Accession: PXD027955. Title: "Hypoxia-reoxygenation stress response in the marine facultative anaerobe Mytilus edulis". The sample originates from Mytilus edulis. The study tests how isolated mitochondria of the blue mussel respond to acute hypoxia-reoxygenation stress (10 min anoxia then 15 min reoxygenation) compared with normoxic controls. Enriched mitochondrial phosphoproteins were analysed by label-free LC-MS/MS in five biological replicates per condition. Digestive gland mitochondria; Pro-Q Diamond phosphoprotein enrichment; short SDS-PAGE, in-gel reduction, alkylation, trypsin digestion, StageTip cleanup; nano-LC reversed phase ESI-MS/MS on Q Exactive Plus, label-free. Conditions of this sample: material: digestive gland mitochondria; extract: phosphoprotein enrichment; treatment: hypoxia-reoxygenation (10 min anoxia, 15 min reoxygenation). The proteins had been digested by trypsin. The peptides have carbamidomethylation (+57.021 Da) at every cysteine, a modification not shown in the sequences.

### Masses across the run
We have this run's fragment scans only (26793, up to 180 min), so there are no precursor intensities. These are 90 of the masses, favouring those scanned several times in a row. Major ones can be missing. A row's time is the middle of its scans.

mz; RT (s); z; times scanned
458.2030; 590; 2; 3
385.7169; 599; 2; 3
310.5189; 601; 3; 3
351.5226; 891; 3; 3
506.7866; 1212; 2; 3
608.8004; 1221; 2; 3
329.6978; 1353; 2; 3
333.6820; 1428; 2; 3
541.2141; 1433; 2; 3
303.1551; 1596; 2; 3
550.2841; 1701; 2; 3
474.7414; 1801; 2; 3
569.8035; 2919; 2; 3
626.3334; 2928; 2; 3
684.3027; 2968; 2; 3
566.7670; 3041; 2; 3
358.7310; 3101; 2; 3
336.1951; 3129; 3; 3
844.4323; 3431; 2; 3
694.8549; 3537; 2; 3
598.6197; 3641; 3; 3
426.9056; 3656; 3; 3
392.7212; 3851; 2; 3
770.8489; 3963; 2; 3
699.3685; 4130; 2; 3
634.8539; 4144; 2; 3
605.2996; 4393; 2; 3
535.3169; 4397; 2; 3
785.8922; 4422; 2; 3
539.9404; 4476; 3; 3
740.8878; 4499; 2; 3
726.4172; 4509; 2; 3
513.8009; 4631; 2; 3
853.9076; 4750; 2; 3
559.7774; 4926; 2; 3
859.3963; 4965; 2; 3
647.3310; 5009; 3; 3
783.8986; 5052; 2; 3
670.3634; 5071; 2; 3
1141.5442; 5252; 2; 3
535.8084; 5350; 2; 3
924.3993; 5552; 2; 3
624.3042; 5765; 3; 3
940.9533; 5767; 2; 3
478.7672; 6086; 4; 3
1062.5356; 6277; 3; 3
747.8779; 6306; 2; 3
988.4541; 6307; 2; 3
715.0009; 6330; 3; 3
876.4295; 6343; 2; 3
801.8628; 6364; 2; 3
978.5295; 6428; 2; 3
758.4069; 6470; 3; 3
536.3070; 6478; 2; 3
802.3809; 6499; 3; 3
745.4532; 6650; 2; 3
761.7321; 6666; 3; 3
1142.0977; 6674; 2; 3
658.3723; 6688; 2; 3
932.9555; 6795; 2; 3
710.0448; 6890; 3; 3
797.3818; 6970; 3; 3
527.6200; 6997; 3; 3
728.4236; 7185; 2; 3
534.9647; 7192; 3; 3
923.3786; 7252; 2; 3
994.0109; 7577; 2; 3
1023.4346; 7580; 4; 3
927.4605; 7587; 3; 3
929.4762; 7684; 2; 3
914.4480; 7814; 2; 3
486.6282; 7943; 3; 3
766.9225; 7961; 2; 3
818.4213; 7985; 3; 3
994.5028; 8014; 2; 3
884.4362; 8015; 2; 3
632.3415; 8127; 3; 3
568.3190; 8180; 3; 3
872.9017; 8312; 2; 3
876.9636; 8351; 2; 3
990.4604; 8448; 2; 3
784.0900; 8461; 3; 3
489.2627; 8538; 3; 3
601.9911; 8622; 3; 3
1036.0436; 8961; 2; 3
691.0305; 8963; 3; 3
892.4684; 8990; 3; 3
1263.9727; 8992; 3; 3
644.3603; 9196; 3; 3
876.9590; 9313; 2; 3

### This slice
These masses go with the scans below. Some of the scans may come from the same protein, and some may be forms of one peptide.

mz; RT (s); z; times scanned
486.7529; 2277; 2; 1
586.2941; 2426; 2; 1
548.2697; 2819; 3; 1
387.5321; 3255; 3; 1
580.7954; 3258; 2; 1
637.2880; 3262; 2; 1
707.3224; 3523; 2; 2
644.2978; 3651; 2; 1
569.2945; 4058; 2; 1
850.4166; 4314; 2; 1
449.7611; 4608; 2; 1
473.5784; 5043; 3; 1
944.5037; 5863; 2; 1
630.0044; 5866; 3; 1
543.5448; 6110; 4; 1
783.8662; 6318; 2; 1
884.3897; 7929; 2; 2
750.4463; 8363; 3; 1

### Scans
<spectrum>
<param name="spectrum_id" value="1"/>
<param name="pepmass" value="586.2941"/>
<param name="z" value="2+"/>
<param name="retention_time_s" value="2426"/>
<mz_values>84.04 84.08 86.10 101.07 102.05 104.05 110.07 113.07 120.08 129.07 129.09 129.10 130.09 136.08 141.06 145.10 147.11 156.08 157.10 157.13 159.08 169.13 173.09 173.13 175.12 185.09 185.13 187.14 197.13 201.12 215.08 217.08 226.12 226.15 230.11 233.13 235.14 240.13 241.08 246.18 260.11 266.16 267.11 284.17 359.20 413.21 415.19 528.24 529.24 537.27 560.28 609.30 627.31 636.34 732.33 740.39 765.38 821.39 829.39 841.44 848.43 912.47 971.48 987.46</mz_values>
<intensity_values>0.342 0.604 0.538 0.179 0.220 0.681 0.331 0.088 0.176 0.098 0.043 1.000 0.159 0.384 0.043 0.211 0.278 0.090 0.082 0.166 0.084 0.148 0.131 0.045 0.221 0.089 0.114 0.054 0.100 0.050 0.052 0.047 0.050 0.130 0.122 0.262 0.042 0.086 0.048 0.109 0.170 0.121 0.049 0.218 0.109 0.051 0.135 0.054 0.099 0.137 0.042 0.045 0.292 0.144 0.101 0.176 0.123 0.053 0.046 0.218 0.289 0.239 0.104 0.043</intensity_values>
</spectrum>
ID: AGMATIVDEHK
Probability: 99%
Labelled peaks: 129.10 [y1-H2O+] | 104.05 [imm(M)] | 84.08 [imm(K-NH3)] | 86.10 [imm(L/I)] | 84.04 [imm(E-H2O)] | 110.07 [imm(H)] | 627.31 [y5+] | 147.11 [y1+] | 912.47 [y8+] | 102.05 [imm(E)] | 284.17 [y2+] | 841.44 [y7+] | 101.07 [a2+] | 740.39 [y6+] | 260.11 [b3+] | 130.09 [y1-NH3+] | 266.16 [y2-H2O+] | 129.07 [b2+] | 528.24 [y4+] | 413.21 [y3+] | 609.30 [y5-H2O+]

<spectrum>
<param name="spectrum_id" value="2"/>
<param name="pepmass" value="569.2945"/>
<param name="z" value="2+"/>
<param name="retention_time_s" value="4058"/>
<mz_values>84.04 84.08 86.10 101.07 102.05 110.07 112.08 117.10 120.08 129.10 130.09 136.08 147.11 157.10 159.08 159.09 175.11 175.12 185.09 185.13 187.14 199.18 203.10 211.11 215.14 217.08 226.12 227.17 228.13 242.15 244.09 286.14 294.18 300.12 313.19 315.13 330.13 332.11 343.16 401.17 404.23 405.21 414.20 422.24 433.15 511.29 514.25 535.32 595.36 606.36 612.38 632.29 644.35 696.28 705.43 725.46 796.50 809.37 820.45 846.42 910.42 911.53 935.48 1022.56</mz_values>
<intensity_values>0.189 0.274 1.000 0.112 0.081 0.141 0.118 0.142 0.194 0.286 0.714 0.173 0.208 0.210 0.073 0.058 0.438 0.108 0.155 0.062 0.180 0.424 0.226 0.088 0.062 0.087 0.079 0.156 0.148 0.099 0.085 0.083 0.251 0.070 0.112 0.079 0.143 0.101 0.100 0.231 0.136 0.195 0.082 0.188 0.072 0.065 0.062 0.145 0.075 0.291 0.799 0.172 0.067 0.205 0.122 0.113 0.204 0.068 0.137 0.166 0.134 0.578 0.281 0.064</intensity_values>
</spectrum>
ID: TTDDVAIQFK
Probability: 99%
Labelled peaks: 86.10 [imm(L/I)] | 130.09 [y1-NH3+] | 175.11 [a2+] | 606.36 [y5+] | 129.10 [y1-H2O+] | 935.48 [y8+] | 84.08 [imm(K-NH3)] | 294.18 [y2+] | 401.17 [int(DDVA)] | 203.10 [b2+] | 147.11 [y1+] | 405.21 [y3-NH3+] | 120.08 [imm(F)] | 84.04 [imm(Q-NH3)] | 422.24 [y3+] | 185.09 [b2-H2O+] | 535.32 [y4+] | 330.13 [int(DDV)] | 820.45 [y7+] | 404.23 [y3-H2O+] | 705.43 [y6+] | 101.07 [imm(Q)] | 313.19 [int(AIQ)] | 332.11 [int(TDD)] | 286.14 [int(DVA)] | 433.15 [b4+] | 300.12 [b3-H2O+]
Another precursor seems to contribute: VQDAIPQVIR/2 at m/z 569.83, with 175.12 [y1+] | 228.13 [b2+] | 343.16 [b3+] | 414.20 [b4+] | 612.38 [y5+] | 725.46 [y6+] | 796.50 [y7+] | 911.53 [y8+]

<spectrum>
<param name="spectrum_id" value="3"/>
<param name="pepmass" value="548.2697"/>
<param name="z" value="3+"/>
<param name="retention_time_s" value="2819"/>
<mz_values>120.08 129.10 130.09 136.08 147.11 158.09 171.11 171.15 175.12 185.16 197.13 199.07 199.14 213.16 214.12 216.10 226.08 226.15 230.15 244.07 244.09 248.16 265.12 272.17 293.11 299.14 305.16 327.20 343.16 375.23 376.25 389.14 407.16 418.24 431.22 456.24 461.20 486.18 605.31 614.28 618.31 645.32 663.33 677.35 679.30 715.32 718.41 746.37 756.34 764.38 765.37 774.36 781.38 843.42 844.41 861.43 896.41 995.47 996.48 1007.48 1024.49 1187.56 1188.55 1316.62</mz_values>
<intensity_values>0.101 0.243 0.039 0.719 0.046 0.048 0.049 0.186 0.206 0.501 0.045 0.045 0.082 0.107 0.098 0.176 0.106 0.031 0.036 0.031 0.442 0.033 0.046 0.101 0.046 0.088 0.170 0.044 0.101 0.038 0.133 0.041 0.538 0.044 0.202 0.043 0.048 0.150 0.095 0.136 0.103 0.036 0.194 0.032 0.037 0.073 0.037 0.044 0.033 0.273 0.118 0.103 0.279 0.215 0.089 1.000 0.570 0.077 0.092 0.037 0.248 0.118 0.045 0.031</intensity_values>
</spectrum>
ID: IVNEYYPTDGDKTK
Probability: 99%
Labelled peaks: 861.43 [y8+] | 136.08 [imm(Y)] | 407.16 [int(NEY)] | 185.16 [a2+] | 244.09 [int(NE)] | 764.38 [y7+] | 1024.49 [y9+] | 129.10 [y1-H2O+] | 843.42 [y8-H2O+] | 431.22 [y8++] | 663.33 [y6+] | 216.10 [int(NE-CO)] | 486.18 [int(PTDGD)] | 614.28 [int(PTDGDK)] | 376.25 [y3+] | 1187.56 [y10+] | 213.16 [b2+] | 226.08 [int(NE-H2O)] | 343.16 [int(VNE)] | 214.12 [int(VN)] | 147.11 [y1+] | 293.11 [int(EY)] | 265.12 [int(EY-CO)] | 327.20 [b3+] | 746.37 [y7-H2O+] | 456.24 [b4+] | 130.09 [y1-NH3+] | 230.15 [y2-H2O+] | 645.32 [y6-H2O+] | 248.16 [y2+] | 756.34 [y13-H2O++]

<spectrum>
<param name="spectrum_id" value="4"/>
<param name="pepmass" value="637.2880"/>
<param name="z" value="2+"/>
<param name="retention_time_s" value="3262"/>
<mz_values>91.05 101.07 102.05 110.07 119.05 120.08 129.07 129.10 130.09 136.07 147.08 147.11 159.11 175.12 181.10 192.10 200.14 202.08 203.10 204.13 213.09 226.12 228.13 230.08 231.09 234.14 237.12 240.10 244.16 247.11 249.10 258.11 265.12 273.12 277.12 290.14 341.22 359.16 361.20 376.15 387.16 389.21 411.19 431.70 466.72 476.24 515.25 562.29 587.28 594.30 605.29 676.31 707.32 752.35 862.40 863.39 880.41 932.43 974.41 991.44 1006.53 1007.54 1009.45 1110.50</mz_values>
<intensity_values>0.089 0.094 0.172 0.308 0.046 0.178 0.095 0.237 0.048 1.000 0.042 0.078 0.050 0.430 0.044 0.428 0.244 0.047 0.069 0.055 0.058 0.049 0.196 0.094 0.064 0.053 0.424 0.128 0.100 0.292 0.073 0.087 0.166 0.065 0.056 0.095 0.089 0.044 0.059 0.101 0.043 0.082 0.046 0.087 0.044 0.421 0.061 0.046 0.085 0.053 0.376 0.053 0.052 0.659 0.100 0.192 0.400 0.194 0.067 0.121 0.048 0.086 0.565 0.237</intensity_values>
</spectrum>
ID: YTEQFESVDR
Probability: 99%
Labelled peaks: 136.07 [imm(Y)] | 752.35 [y6+] | 1009.45 [y8+] | 175.12 [y1+] | 237.12 [a2+] | 476.24 [y4+] | 880.41 [y7+] | 605.29 [y5+] | 247.11 [b2-H2O+] | 1110.50 [y9+] | 863.39 [y7-NH3+] | 120.08 [imm(F)] | 102.05 [imm(E)] | 265.12 [b2+] | 240.10 [int(EQ-H2O)] | 991.44 [y8-H2O+] | 376.15 [b3-H2O+] | 862.40 [y7-H2O+] | 290.14 [y2+] | 101.07 [imm(Q)] | 258.11 [int(EQ)] | 431.70 [y7-H2O++] | 587.28 [y5-H2O+] | 389.21 [y3+] | 203.10 [int(TE-CO)] | 273.12 [y2-NH3+] | 231.09 [int(TE)] | 213.09 [int(TE-H2O)] | 277.12 [int(FE)]

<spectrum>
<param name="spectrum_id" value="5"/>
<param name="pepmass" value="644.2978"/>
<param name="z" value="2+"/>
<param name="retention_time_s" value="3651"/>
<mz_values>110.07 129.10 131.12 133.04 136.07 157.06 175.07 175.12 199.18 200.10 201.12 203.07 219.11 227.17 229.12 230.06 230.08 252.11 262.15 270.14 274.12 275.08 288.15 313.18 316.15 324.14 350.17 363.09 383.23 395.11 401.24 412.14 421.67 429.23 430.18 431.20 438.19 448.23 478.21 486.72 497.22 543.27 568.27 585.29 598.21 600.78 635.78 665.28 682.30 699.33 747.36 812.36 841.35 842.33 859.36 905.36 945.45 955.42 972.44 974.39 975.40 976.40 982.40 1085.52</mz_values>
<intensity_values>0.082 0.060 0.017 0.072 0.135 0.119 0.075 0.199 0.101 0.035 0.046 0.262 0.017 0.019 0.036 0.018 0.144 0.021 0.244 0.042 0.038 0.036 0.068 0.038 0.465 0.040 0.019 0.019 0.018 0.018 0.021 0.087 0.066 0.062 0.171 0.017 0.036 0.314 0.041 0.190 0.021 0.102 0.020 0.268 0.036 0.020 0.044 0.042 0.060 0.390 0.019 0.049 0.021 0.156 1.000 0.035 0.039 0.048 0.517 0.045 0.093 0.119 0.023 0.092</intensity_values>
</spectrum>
ID: SDLLCNHWSR
Probability: 99%
Labelled peaks: 859.36 [y6+] | 972.44 [y7+] | 316.15 [b3+] | 699.33 [y5+] | 448.23 [y3+] | 585.29 [y4+] | 203.07 [b2+] | 262.15 [y2+] | 175.12 [y1+] | 486.72 [y7++] | 430.18 [y6++] | 842.33 [y6-NH3+] | 543.27 [y8++] | 199.18 [int(LL-CO)] | 1085.52 [y8+] | 412.14 [int(CNH)] | 110.07 [imm(H)] | 175.07 [a2+] | 133.04 [imm(C(cam))] | 288.15 [a3+] | 421.67 [y6-NH3++] | 429.23 [b4+] | 682.30 [y5-NH3+] | 955.42 [y7-NH3+] | 201.12 [int(DL-CO)] | 635.78 [p-NH3++] | 478.21 [y7-NH3++] | 324.14 [int(HW)] | 274.12 [int(LC)] | 438.19 [int(NHW)] | 275.08 [int(CN)] | 598.21 [int(CNHW)] | 229.12 [int(DL)] | 841.35 [y6-H2O+] | 401.24 [a4+] | 252.11 [int(NH)] | 600.78 [y9++] | 227.17 [int(LL)] | 350.17 [y5++] | 431.20 [y3-NH3+]

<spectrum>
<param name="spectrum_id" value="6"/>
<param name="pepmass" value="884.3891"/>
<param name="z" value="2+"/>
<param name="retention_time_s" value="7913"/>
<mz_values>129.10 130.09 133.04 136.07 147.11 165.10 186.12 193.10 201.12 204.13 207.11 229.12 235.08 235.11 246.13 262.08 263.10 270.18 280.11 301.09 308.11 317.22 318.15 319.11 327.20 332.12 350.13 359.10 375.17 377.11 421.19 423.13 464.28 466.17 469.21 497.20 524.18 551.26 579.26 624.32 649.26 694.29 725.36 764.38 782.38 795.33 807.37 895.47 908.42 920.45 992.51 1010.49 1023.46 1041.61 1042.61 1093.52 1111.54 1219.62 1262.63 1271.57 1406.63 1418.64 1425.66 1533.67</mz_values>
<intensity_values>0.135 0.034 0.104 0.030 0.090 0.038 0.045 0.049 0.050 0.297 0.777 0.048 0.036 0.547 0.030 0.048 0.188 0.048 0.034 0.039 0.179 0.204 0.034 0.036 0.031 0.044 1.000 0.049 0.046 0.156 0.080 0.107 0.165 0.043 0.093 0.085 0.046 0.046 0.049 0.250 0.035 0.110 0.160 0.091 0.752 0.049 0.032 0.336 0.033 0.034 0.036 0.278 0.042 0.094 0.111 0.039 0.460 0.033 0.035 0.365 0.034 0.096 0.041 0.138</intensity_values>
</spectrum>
ID: SFDFCTDIGTCFLGK
Probability: 99%
Labelled peaks: 350.13 [b3+] | 207.11 [a2+] | 782.38 [y7+] | 235.11 [b2+] | 1111.54 [y10+] | 1271.57 [y11+] | 895.47 [y8+] | 204.13 [y2+] | 1010.49 [y9+] | 624.32 [y5+] | 317.22 [y3+] | 263.10 [int(FD)] | 308.11 [int(FC)] | 464.28 [y4+] | 725.36 [y6+] | 377.11 [int(CTD)] | 1533.67 [y13+] | 129.10 [y1-H2O+] | 423.13 [int(DFC)] | 133.04 [imm(C(cam))] | 1418.64 [y12+] | 469.21 [a4+] | 764.38 [y7-H2O+] | 147.11 [y1+] | 497.20 [b4+] | 421.19 [int(CFL)] | 201.12 [int(DI-CO)] | 359.10 [int(CTD-H2O)] | 229.12 [int(DI)] | 262.08 [int(CT)] | 524.18 [int(DFCT)] | 186.12 [y2-H2O+] | 332.12 [b3-H2O+] | 466.17 [int(GTCF)] | 1093.52 [y10-H2O+] | 301.09 [int(GTC-H2O)] | 319.11 [int(GTC)] | 130.09 [y1-NH3+] | 280.11 [int(FC-CO)]

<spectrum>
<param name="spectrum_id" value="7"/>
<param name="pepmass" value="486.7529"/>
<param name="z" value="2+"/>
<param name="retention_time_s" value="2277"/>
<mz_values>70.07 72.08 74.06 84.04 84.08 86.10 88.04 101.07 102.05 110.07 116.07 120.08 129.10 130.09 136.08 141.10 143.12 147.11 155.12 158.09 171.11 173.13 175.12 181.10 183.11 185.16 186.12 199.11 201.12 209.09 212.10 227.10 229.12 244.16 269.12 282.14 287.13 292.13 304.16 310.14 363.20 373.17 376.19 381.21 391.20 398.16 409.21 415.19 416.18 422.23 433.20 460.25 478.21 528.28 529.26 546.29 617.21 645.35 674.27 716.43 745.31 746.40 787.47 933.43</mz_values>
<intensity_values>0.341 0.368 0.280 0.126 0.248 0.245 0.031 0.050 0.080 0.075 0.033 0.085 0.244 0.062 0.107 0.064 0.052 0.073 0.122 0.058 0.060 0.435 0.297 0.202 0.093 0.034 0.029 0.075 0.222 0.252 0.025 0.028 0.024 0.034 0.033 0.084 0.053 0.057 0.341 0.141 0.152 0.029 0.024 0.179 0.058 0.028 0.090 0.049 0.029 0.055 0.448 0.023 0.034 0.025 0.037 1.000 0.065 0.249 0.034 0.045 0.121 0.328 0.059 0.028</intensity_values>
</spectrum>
ID: EPTVIEER
Probability: 99%
Labelled peaks: 546.29 [y4+] | 433.20 [y3+] | 173.13 [int(TV-CO)] | 72.08 [imm(V)] | 70.07 [imm(P)] | 304.16 [y2+] | 746.40 [y6+] | 175.12 [y1+] | 74.06 [imm(T)] | 209.09 [b2-H2O+] | 645.35 [y5+] | 86.10 [imm(L/I)] | 201.12 [int(TV)] | 310.14 [b3-H2O+] | 84.04 [imm(E-H2O)] | 183.11 [int(TV-H2O)] | 409.21 [b4-H2O+] | 102.05 [a1+] | 199.11 [a2+] | 158.09 [y1-NH3+] | 422.23 [y7++] | 287.13 [y2-NH3+] | 415.19 [y3-H2O+] | 529.26 [y4-NH3+] | 416.18 [y3-NH3+] | 227.10 [b2+] | 528.28 [y4-H2O+]

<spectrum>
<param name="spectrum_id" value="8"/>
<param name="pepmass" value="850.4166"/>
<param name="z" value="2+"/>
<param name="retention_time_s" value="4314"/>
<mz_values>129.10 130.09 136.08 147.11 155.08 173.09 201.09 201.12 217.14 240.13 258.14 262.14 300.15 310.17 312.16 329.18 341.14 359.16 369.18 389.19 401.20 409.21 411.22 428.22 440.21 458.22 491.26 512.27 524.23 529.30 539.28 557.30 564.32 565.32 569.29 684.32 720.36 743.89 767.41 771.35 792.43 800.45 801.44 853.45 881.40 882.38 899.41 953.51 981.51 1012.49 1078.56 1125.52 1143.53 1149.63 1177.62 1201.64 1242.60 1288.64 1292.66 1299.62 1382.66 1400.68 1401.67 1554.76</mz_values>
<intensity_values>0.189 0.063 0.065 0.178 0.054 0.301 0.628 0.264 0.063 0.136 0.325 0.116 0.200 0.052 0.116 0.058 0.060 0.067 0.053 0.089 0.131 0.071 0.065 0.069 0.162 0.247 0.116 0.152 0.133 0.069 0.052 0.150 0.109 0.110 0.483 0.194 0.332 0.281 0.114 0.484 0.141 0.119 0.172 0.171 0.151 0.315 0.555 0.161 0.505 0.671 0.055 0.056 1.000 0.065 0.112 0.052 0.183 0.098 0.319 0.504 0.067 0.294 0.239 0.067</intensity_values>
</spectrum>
ID: AEVTGVMIQSDGTTYK
Probability: 99%
Labelled peaks: 1143.53 [y10+] | 1012.49 [y9+] | 201.09 [b2+] | 899.41 [y8+] | 1299.62 [y12+] | 771.35 [y7+] | 569.29 [y5+] | 258.14 [int(VTG)] | 882.38 [y8-NH3+] | 173.09 [a2+] | 201.12 [int(VT)] | 458.22 [b5+] | 300.15 [b3+] | 684.32 [y6+] | 129.10 [y1-H2O+] | 1242.60 [y11+] | 147.11 [y1+] | 440.21 [b5-H2O+] | 512.27 [y4+] | 881.40 [y8-H2O+] | 557.30 [b6+] | 240.13 [int(VTG-H2O)] | 401.20 [b4+] | 389.19 [int(TGVM)] | 529.30 [a6+] | 1382.66 [y13-H2O+] | 136.08 [imm(Y)] | 411.22 [y3+] | 130.09 [y1-NH3+] | 329.18 [int(IQS)] | 1125.52 [y10-H2O+] | 310.17 [y2+] | 539.28 [b6-H2O+]

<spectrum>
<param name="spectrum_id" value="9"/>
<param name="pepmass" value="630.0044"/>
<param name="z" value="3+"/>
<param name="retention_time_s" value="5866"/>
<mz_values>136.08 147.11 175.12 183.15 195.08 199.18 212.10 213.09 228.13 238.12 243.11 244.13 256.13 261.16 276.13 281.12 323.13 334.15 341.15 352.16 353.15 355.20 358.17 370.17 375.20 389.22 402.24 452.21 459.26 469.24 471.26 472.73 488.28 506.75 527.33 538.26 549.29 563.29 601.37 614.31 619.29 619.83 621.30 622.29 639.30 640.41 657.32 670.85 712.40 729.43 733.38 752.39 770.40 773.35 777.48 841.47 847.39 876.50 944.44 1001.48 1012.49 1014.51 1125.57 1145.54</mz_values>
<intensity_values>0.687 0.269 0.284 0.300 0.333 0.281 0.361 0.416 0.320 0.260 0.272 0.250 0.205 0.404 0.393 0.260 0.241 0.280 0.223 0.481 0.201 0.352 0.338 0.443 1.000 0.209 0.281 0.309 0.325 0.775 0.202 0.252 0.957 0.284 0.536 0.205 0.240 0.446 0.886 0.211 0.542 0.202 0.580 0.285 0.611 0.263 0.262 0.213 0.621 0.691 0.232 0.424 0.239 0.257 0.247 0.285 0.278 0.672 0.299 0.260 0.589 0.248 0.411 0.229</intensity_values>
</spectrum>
ID: NPSAVSTLNQFQLLNNK
Probability: 98%
Labelled peaks: 375.20 [y3+] | 488.28 [y4+] | 601.37 [y5+] | 469.24 [b5+] | 729.43 [y6+] | 876.50 [y7+] | 712.40 [y6-NH3+] | 639.30 [b7-H2O+] | 1012.49 [b10+] | 352.16 [b4-H2O+] | 370.17 [b4+] | 752.39 [b8-H2O+] | 261.16 [y2+] | 276.13 [int(QF)] | 212.10 [b2+] | 355.20 [int(PSAV)] | 358.17 [y3-NH3+] | 195.08 [b2-NH3+] | 228.13 [int(LN)] | 452.21 [b5-NH3+] | 243.11 [int(NQ)] | 147.11 [y1+] | 657.32 [b7+] | 238.12 [int(PSA-H2O)] | 281.12 [b3-H2O+] | 244.13 [y2-NH3+] | 770.40 [b8+] | 389.22 [int(FQL)] | 256.13 [int(PSA)] | 538.26 [b6-H2O+] | 471.26 [y4-NH3+] | 353.15 [b4-NH3+]

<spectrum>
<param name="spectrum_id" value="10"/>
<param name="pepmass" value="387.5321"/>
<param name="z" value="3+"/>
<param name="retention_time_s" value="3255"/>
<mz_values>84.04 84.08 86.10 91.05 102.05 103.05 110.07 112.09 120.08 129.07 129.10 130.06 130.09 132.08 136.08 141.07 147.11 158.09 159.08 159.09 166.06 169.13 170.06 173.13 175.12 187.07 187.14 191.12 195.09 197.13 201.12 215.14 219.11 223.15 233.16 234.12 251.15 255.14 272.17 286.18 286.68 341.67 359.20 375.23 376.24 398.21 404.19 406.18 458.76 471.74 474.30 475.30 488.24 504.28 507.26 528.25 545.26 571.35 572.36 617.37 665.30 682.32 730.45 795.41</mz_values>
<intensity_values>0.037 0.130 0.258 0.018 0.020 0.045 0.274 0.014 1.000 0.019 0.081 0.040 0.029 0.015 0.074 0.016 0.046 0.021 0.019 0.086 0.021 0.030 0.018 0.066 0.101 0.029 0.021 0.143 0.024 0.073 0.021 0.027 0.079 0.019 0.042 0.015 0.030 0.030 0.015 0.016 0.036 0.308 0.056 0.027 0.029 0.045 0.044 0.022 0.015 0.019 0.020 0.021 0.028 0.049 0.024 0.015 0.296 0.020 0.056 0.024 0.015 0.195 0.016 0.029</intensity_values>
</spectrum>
ID: FAFIHGESPR
Probability: 99%
Labelled peaks: 120.08 [imm(F)] | 341.67 [y6++] | 545.26 [y5+] | 110.07 [imm(H)] | 86.10 [imm(L/I)] | 682.32 [y6+] | 191.12 [a2+] | 175.12 [y1+] | 219.11 [b2+] | 359.20 [y3+] | 398.21 [y7++] | 84.04 [imm(E-H2O)] | 255.14 [y2-NH3+] | 251.15 [int(IH)] | 795.41 [y7+] | 187.07 [int(GE)] | 488.24 [y4+] | 507.26 [y9++] | 195.09 [int(HG)] | 158.09 [y1-NH3+] | 102.05 [imm(E)] | 471.74 [y8++] | 159.08 [int(GE-CO)] | 223.15 [int(IH-CO)] | 272.17 [y2+] | 665.30 [y6-NH3+] | 112.09 [imm(R-NH3)]

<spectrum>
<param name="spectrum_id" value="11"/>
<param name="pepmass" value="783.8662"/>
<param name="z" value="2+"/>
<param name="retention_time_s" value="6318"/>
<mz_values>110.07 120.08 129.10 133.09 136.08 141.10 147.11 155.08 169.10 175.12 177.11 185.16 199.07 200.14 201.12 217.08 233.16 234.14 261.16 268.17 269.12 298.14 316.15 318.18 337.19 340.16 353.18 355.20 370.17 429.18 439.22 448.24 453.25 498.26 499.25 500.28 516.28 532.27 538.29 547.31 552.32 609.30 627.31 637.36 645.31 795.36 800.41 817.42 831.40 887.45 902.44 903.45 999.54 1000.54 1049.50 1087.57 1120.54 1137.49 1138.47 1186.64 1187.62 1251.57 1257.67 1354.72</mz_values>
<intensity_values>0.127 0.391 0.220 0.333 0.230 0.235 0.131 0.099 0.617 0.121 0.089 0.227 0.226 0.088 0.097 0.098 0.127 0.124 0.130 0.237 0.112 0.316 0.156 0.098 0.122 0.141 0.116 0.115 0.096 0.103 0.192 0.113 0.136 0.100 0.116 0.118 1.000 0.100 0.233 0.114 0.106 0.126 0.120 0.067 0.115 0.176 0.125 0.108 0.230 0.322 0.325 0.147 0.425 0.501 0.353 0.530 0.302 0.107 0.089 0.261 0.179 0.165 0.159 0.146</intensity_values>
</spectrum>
ID: ESVMAFAWEPTGNK
Probability: 99%
Labelled peaks: 516.28 [y5+] | 120.08 [imm(F)] | 1049.50 [y9+] | 902.44 [y8+] | 298.14 [b3-H2O+] | 1120.54 [y10+] | 831.40 [y7+] | 199.07 [b2-H2O+] | 129.10 [y1-H2O+] | 1251.57 [y11+] | 316.15 [b3+] | 147.11 [y1+] | 261.16 [y2+] | 627.31 [y6-H2O+] | 499.25 [y5-NH3+] | 645.31 [y6+] | 429.18 [b4-H2O+] | 498.26 [y5-H2O+] | 318.18 [y3+] | 217.08 [b2+] | 370.17 [int(PTGN)]

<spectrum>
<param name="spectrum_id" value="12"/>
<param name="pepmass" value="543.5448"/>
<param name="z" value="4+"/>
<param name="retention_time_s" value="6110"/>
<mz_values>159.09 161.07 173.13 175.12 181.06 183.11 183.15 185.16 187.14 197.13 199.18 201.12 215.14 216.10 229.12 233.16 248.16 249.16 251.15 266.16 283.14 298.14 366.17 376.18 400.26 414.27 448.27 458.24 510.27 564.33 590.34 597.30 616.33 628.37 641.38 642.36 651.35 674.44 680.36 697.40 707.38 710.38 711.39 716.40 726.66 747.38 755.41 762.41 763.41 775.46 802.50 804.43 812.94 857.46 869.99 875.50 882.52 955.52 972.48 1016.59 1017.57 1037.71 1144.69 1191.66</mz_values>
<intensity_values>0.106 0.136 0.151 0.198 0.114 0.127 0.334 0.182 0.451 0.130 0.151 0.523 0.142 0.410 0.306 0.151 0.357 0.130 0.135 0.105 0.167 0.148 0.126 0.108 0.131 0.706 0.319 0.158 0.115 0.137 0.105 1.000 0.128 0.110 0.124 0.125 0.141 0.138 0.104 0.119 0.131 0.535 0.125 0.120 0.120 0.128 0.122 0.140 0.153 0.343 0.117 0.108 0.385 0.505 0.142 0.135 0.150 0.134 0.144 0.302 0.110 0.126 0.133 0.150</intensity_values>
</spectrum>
ID: AGMATIVDEHKNLDLLSLTK as its M+2 isotope
Probability: 90%
Labelled peaks: 812.94 [y14++] | 248.16 [y2+] | 448.27 [y4+] | 1016.59 [y9+] | 763.41 [y13++] | 674.44 [y6+] | 564.33 [y10-NH3++] | 955.52 [y17++] | 1144.69 [y10+] | 641.38 [y11++] | 804.43 [y14-NH3++]

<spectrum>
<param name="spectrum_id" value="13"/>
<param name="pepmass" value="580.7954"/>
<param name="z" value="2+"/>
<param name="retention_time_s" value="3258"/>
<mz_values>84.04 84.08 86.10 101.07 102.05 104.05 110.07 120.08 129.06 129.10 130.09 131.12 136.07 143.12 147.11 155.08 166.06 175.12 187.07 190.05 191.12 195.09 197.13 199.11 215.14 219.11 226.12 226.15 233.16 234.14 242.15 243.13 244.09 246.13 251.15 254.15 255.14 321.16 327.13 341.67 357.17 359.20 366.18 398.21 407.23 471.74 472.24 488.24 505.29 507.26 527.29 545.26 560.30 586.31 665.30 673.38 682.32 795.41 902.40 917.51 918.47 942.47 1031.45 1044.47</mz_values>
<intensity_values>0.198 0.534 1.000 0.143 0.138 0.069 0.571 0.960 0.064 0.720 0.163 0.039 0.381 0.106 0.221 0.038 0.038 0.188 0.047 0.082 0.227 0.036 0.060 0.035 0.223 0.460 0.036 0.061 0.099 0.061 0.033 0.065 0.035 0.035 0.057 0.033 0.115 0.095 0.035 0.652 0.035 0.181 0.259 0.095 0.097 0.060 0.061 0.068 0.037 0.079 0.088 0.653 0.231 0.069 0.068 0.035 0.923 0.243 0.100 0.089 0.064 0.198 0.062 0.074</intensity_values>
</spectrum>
Same neutral mass as scan 10, in a different charge state and at about the same time. The peaks in common include scan 10's y4+, y5+, y6+, y6++, y7+, y7++, y8++ and y9++.
ID: FAFIHGESPR
Probability: 99%
Labelled peaks: 86.10 [imm(L/I)] | 120.08 [imm(F)] | 682.32 [y6+] | 545.26 [y5+] | 341.67 [y6++] | 110.07 [imm(H)] | 219.11 [b2+] | 366.18 [b3+] | 795.41 [y7+] | 191.12 [a2+] | 84.04 [imm(E-H2O)] | 942.47 [y8+] | 175.12 [y1+] | 359.20 [y3+] | 102.05 [imm(E)] | 255.14 [y2-NH3+] | 398.21 [y7++] | 507.26 [y9++] | 665.30 [y6-NH3+] | 488.24 [y4+] | 471.74 [y8++] | 251.15 [int(IH)] | 187.07 [int(GE)] | 195.09 [int(HG)]

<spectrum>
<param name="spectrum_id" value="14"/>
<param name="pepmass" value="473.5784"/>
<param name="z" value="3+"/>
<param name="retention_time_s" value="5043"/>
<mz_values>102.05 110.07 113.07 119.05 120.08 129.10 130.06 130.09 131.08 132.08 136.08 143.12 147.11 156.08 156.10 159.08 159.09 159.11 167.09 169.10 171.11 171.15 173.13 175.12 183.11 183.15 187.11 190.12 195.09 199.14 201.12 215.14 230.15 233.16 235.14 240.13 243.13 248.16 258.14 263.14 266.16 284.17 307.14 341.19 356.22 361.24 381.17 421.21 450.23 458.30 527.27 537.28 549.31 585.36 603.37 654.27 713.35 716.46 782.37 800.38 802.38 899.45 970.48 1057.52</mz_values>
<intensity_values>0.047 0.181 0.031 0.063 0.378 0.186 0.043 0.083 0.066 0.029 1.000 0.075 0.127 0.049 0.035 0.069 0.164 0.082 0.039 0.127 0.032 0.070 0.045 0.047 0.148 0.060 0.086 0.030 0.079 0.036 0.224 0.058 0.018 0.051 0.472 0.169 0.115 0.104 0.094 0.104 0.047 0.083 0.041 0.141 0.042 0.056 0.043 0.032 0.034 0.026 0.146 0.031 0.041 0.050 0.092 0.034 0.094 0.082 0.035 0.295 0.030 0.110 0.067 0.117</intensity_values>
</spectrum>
ID: YVVSAVSWWGHK
Probability: 99%
Labelled peaks: 136.08 [imm(Y)] | 235.14 [a2+] | 800.38 [y6+] | 129.10 [y1-H2O+] | 110.07 [imm(H)] | 240.13 [int(VSA-H2O)] | 159.09 [imm(W)] | 527.27 [y4+] | 341.19 [y3+] | 169.10 [int(VS-H2O)] | 147.11 [y1+] | 1057.52 [y9+] | 899.45 [y7+] | 263.14 [b2+] | 258.14 [int(VSA)] | 713.35 [y5+] | 187.11 [int(VS)] | 284.17 [y2+] | 130.09 [y1-NH3+] | 159.11 [int(VS-CO)] | 195.09 [int(GH)] | 143.12 [int(AV-CO)] | 171.15 [int(VV-CO)] | 159.08 [int(SA)] | 970.48 [y8+] | 131.08 [int(SA-CO)] | 266.16 [y2-H2O+] | 381.17 [int(WGH)] | 167.09 [int(GH-CO)] | 199.14 [int(VV)] | 782.37 [y6-H2O+] | 450.23 [y7++] | 171.11 [int(AV)]

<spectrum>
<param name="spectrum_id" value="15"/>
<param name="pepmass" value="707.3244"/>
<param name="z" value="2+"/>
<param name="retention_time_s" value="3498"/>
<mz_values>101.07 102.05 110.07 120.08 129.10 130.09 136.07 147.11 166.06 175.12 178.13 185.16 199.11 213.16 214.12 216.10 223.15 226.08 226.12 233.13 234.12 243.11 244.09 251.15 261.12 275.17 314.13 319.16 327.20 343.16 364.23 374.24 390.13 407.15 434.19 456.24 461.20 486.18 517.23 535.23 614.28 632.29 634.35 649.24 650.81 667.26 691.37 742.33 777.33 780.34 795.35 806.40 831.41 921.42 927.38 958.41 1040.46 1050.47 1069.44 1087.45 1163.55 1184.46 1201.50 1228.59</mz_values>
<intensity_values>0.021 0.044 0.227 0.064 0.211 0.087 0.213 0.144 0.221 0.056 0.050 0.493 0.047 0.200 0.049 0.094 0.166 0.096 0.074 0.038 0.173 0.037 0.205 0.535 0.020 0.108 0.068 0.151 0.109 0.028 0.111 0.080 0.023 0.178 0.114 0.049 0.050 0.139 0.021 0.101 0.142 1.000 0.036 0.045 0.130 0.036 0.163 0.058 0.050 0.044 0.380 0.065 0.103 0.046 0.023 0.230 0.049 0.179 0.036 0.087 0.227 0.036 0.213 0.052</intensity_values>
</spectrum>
Relative to scan 3, this peptide measures about 229.15 Da lighter. Shared peaks include scan 3's b2+, b3+, b4+ and y1+. Moved by the same mass: scan 3's y7+ to 535.23 (y5+ here), y8+ to 632.29 (y6+ here), y9+ to 795.35 (y7+ here), y10+ to 958.41 (y8+ here).
ID: IVNEYYPTDGDK
Probability: 90%
Labelled peaks: 632.29 [y6+] | 185.16 [a2+] | 795.35 [y7+] | 958.41 [y8+] | 1201.50 [y10+] | 136.07 [imm(Y)] | 129.10 [y1-H2O+] | 244.09 [int(NE)] | 213.16 [b2+] | 407.15 [int(NEY)] | 319.16 [y3+] | 147.11 [y1+] | 614.28 [y6-H2O+] | 486.18 [int(PTDGD)] | 434.19 [y4+] | 327.20 [b3+] | 535.23 [y5+] | 226.08 [int(NE-H2O)] | 216.10 [int(NE-CO)] | 1087.45 [y9+] | 130.09 [y1-NH3+] | 314.13 [int(PTD)] | 777.33 [y7-H2O+] | 456.24 [b4+] | 214.12 [int(VN)] | 199.11 [int(PT)] | 102.05 [imm(E)] | 233.13 [int(YP-CO)] | 1069.44 [y9-H2O+] | 1184.46 [y10-NH3+] | 343.16 [int(VNE)] | 517.23 [y5-H2O+] | 261.12 [int(YP)]

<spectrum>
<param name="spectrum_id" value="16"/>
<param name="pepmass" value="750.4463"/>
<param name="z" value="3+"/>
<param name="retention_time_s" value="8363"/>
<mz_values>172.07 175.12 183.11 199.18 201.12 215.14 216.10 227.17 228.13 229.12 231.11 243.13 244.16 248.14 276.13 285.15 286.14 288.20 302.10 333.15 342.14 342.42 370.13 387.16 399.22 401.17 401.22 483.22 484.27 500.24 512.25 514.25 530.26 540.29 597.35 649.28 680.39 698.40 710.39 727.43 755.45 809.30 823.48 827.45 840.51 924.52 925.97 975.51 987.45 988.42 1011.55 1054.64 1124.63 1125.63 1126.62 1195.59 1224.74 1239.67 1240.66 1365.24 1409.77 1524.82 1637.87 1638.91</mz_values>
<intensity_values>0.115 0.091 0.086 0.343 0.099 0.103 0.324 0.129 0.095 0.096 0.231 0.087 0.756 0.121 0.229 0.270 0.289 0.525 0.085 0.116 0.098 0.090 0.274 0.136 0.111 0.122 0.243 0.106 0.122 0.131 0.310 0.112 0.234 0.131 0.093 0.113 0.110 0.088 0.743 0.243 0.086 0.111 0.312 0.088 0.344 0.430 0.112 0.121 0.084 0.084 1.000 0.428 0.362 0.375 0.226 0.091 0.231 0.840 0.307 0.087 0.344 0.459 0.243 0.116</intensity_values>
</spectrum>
ID: AKGKIIIDGIDISTIGLHDLR as its M+1 isotope
Probability: 90%
Labelled peaks: 1011.55 [y9+] | 1239.67 [y11+] | 710.39 [y6+] | 288.20 [y2+] | 1524.82 [y14+] | 924.52 [y8+] | 1125.63 [y10+ isotope] | 1124.63 [y10+] | 1409.77 [y13+] | 823.48 [y7+] | 286.14 [int(IDG)] | 1637.87 [y15+] | 540.29 [y4+] | 401.17 [int(DGID)] | 399.22 [int(IIDG)] | 175.12 [y1+] | 183.11 [b2-NH3+]

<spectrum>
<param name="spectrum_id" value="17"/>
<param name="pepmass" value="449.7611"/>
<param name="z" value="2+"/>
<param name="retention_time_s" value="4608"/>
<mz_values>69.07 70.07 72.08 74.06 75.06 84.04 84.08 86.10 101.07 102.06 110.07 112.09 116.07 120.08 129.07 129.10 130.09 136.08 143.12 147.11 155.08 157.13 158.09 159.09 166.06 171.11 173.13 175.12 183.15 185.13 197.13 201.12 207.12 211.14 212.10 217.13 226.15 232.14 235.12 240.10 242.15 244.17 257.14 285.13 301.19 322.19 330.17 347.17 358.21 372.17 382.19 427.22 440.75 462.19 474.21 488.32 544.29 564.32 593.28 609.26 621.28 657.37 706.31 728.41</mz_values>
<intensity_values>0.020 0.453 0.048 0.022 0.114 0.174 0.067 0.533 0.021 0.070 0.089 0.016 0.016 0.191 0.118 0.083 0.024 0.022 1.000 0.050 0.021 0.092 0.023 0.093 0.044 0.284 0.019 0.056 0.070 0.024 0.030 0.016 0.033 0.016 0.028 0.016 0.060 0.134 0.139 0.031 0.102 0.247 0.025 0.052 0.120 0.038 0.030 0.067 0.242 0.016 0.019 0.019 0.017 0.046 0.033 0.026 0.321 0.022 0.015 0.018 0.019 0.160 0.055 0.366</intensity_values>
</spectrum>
ID: GIALWGGPK
Probability: 99%
Labelled peaks: 143.12 [a2+] | 86.10 [imm(L/I)] | 70.07 [imm(P)] | 728.41 [y7+] | 544.29 [y5+] | 171.11 [b2+] | 244.17 [y2+] | 358.21 [y4+] | 657.37 [y6+] | 301.19 [y3+] | 242.15 [b3+] | 159.09 [imm(W)] | 157.13 [int(IA-CO)] | 129.10 [y1-H2O+] | 84.08 [imm(K-NH3)] | 226.15 [y2-H2O+] | 147.11 [y1+] | 212.10 [int(GGP)] | 185.13 [int(IA)] | 130.09 [y1-NH3+] | 155.08 [int(GP)] | 440.75 [p-H2O++]
Another precursor seems to contribute: EQPHFPFDDGR/3 at m/z 448.87, with 175.12 [y1+] | 232.14 [y2+] | 347.17 [y3+] | 462.19 [y4+] | 609.26 [y5+] | 706.31 [y6+]

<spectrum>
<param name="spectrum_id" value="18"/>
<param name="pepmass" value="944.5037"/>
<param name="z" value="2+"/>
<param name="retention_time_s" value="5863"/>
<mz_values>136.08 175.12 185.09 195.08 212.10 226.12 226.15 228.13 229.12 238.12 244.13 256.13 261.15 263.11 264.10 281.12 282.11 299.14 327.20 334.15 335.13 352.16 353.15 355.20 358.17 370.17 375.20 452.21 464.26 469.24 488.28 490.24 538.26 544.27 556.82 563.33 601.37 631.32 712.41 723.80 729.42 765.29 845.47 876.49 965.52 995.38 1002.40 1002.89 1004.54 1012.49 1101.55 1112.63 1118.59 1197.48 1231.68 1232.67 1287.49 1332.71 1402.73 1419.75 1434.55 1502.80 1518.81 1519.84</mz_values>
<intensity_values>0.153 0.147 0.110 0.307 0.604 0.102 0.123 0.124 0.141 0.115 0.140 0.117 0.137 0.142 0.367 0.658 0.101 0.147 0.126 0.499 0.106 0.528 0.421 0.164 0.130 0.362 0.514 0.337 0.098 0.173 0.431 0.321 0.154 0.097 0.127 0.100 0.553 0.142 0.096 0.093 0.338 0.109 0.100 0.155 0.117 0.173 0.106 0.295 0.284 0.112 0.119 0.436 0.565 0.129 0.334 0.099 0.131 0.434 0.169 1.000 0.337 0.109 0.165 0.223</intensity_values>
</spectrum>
The same neutral mass as scan 9, in a different charge state and at about the same time. Shared peaks include scan 9's b5+, b10+, y2+, y3+, y4+, y5+, y6+ and y7+.
ID: NPSAVSTLNQFQLLNNK
Probability: 99%
Labelled peaks: 1419.75 [y12+] | 281.12 [b3-H2O+] | 212.10 [b2+] | 1118.59 [y9+] | 601.37 [y5+] | 352.16 [b4-H2O+] | 375.20 [y3+] | 1332.71 [y11+] | 488.28 [y4+] | 353.15 [b4-NH3+] | 370.17 [b4+] | 729.42 [y6+] | 452.21 [b5-NH3+] | 1231.68 [y10+] | 195.08 [b2-NH3+] | 1004.54 [y8+] | 469.24 [b5+] | 1402.73 [y12-NH3+] | 1518.81 [y13+] | 355.20 [int(PSAV)] | 876.49 [y7+] | 538.26 [b6-H2O+] | 299.14 [b3+] | 244.13 [y2-NH3+] | 261.15 [y2+] | 358.17 [y3-NH3+] | 228.13 [int(LN)] | 1101.55 [y9-NH3+] | 256.13 [int(PSA)] | 238.12 [int(PSA-H2O)] | 1012.49 [b10+] | 185.09 [int(PS)] | 282.11 [b3-NH3+] | 712.41 [y6-NH3+]

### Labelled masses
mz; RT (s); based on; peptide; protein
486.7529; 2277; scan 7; EPTVIEER; Eukaryotic translation initiation factor 3 subunit B (A0A8S3RQG0)
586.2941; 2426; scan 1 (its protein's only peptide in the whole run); AGMATIVDEHK; Very long-chain fatty acid transport protein (A0A8S3U0H8) (rests on one peptide)
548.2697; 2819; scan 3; IVNEYYPTDGDKTK; Eukaryotic translation initiation factor 3 subunit B (A0A8S3RQG0)
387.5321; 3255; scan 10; FAFIHGESPR; Eukaryotic translation initiation factor 3 subunit B (A0A8S3RQG0)
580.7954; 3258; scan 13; FAFIHGESPR; Eukaryotic translation initiation factor 3 subunit B (A0A8S3RQG0)
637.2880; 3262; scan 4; YTEQFESVDR; Eukaryotic translation initiation factor 3 subunit B (A0A8S3RQG0)
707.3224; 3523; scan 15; IVNEYYPTDGDK; Eukaryotic translation initiation factor 3 subunit B (A0A8S3RQG0)
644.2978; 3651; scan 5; SDLLCNHWSR; Apple domain-containing protein (A0A8S3UQX7)
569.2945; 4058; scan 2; TTDDVAIQFK; Apple domain-containing protein (A0A8S3UQX7)
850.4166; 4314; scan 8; AEVTGVMIQSDGTTYK; Apple domain-containing protein (A0A8S3UQX7)
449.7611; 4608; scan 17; GIALWGGPK; Eukaryotic translation initiation factor 3 subunit B (A0A8S3RQG0)
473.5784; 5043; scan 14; YVVSAVSWWGHK; Eukaryotic translation initiation factor 3 subunit B (A0A8S3RQG0)
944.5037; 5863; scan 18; NPSAVSTLNQFQLLNNK; Apple domain-containing protein (A0A8S3UQX7)
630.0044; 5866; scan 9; NPSAVSTLNQFQLLNNK; Apple domain-containing protein (A0A8S3UQX7)
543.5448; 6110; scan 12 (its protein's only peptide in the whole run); AGMATIVDEHKNLDLLSLTK as its M+2 isotope; Very long-chain fatty acid transport protein (A0A8S3U0H8) (rests on one peptide)
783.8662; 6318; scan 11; ESVMAFAWEPTGNK; Eukaryotic translation initiation factor 3 subunit B (A0A8S3RQG0)
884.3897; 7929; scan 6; SFDFCTDIGTCFLGK; Apple domain-containing protein (A0A8S3UQX7)
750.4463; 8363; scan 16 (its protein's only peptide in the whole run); AKGKIIIDGIDISTIGLHDLR as its M+1 isotope; ABC-type glutathione-S-conjugate transporter (A0A8S3UJ88) (rests on one peptide)

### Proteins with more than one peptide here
- Scans 1 and 12: 2 peptides of Very long-chain fatty acid transport protein (MEDL_52076, A0A8S3U0H8). These scans cover residues 480-499 of its 575 residues.
- Scans 2, 5, 6, 8, 9 and 18: 5 peptides of Apple domain-containing protein (MEDL_58046, A0A8S3UQX7). These scans cover residues 34-49, 502-518, 630-644, 657-666 and 805-814 of its 823 residues.
- Scans 3, 4, 7, 10, 11, 13, 14, 15 and 17: 8 peptides of Eukaryotic translation initiation factor 3 subunit B (MEDL_25390, A0A8S3RQG0). These scans cover residues 97-110, 205-212, 236-244, 453-476, 554-565 and 616-625 of its 699 residues.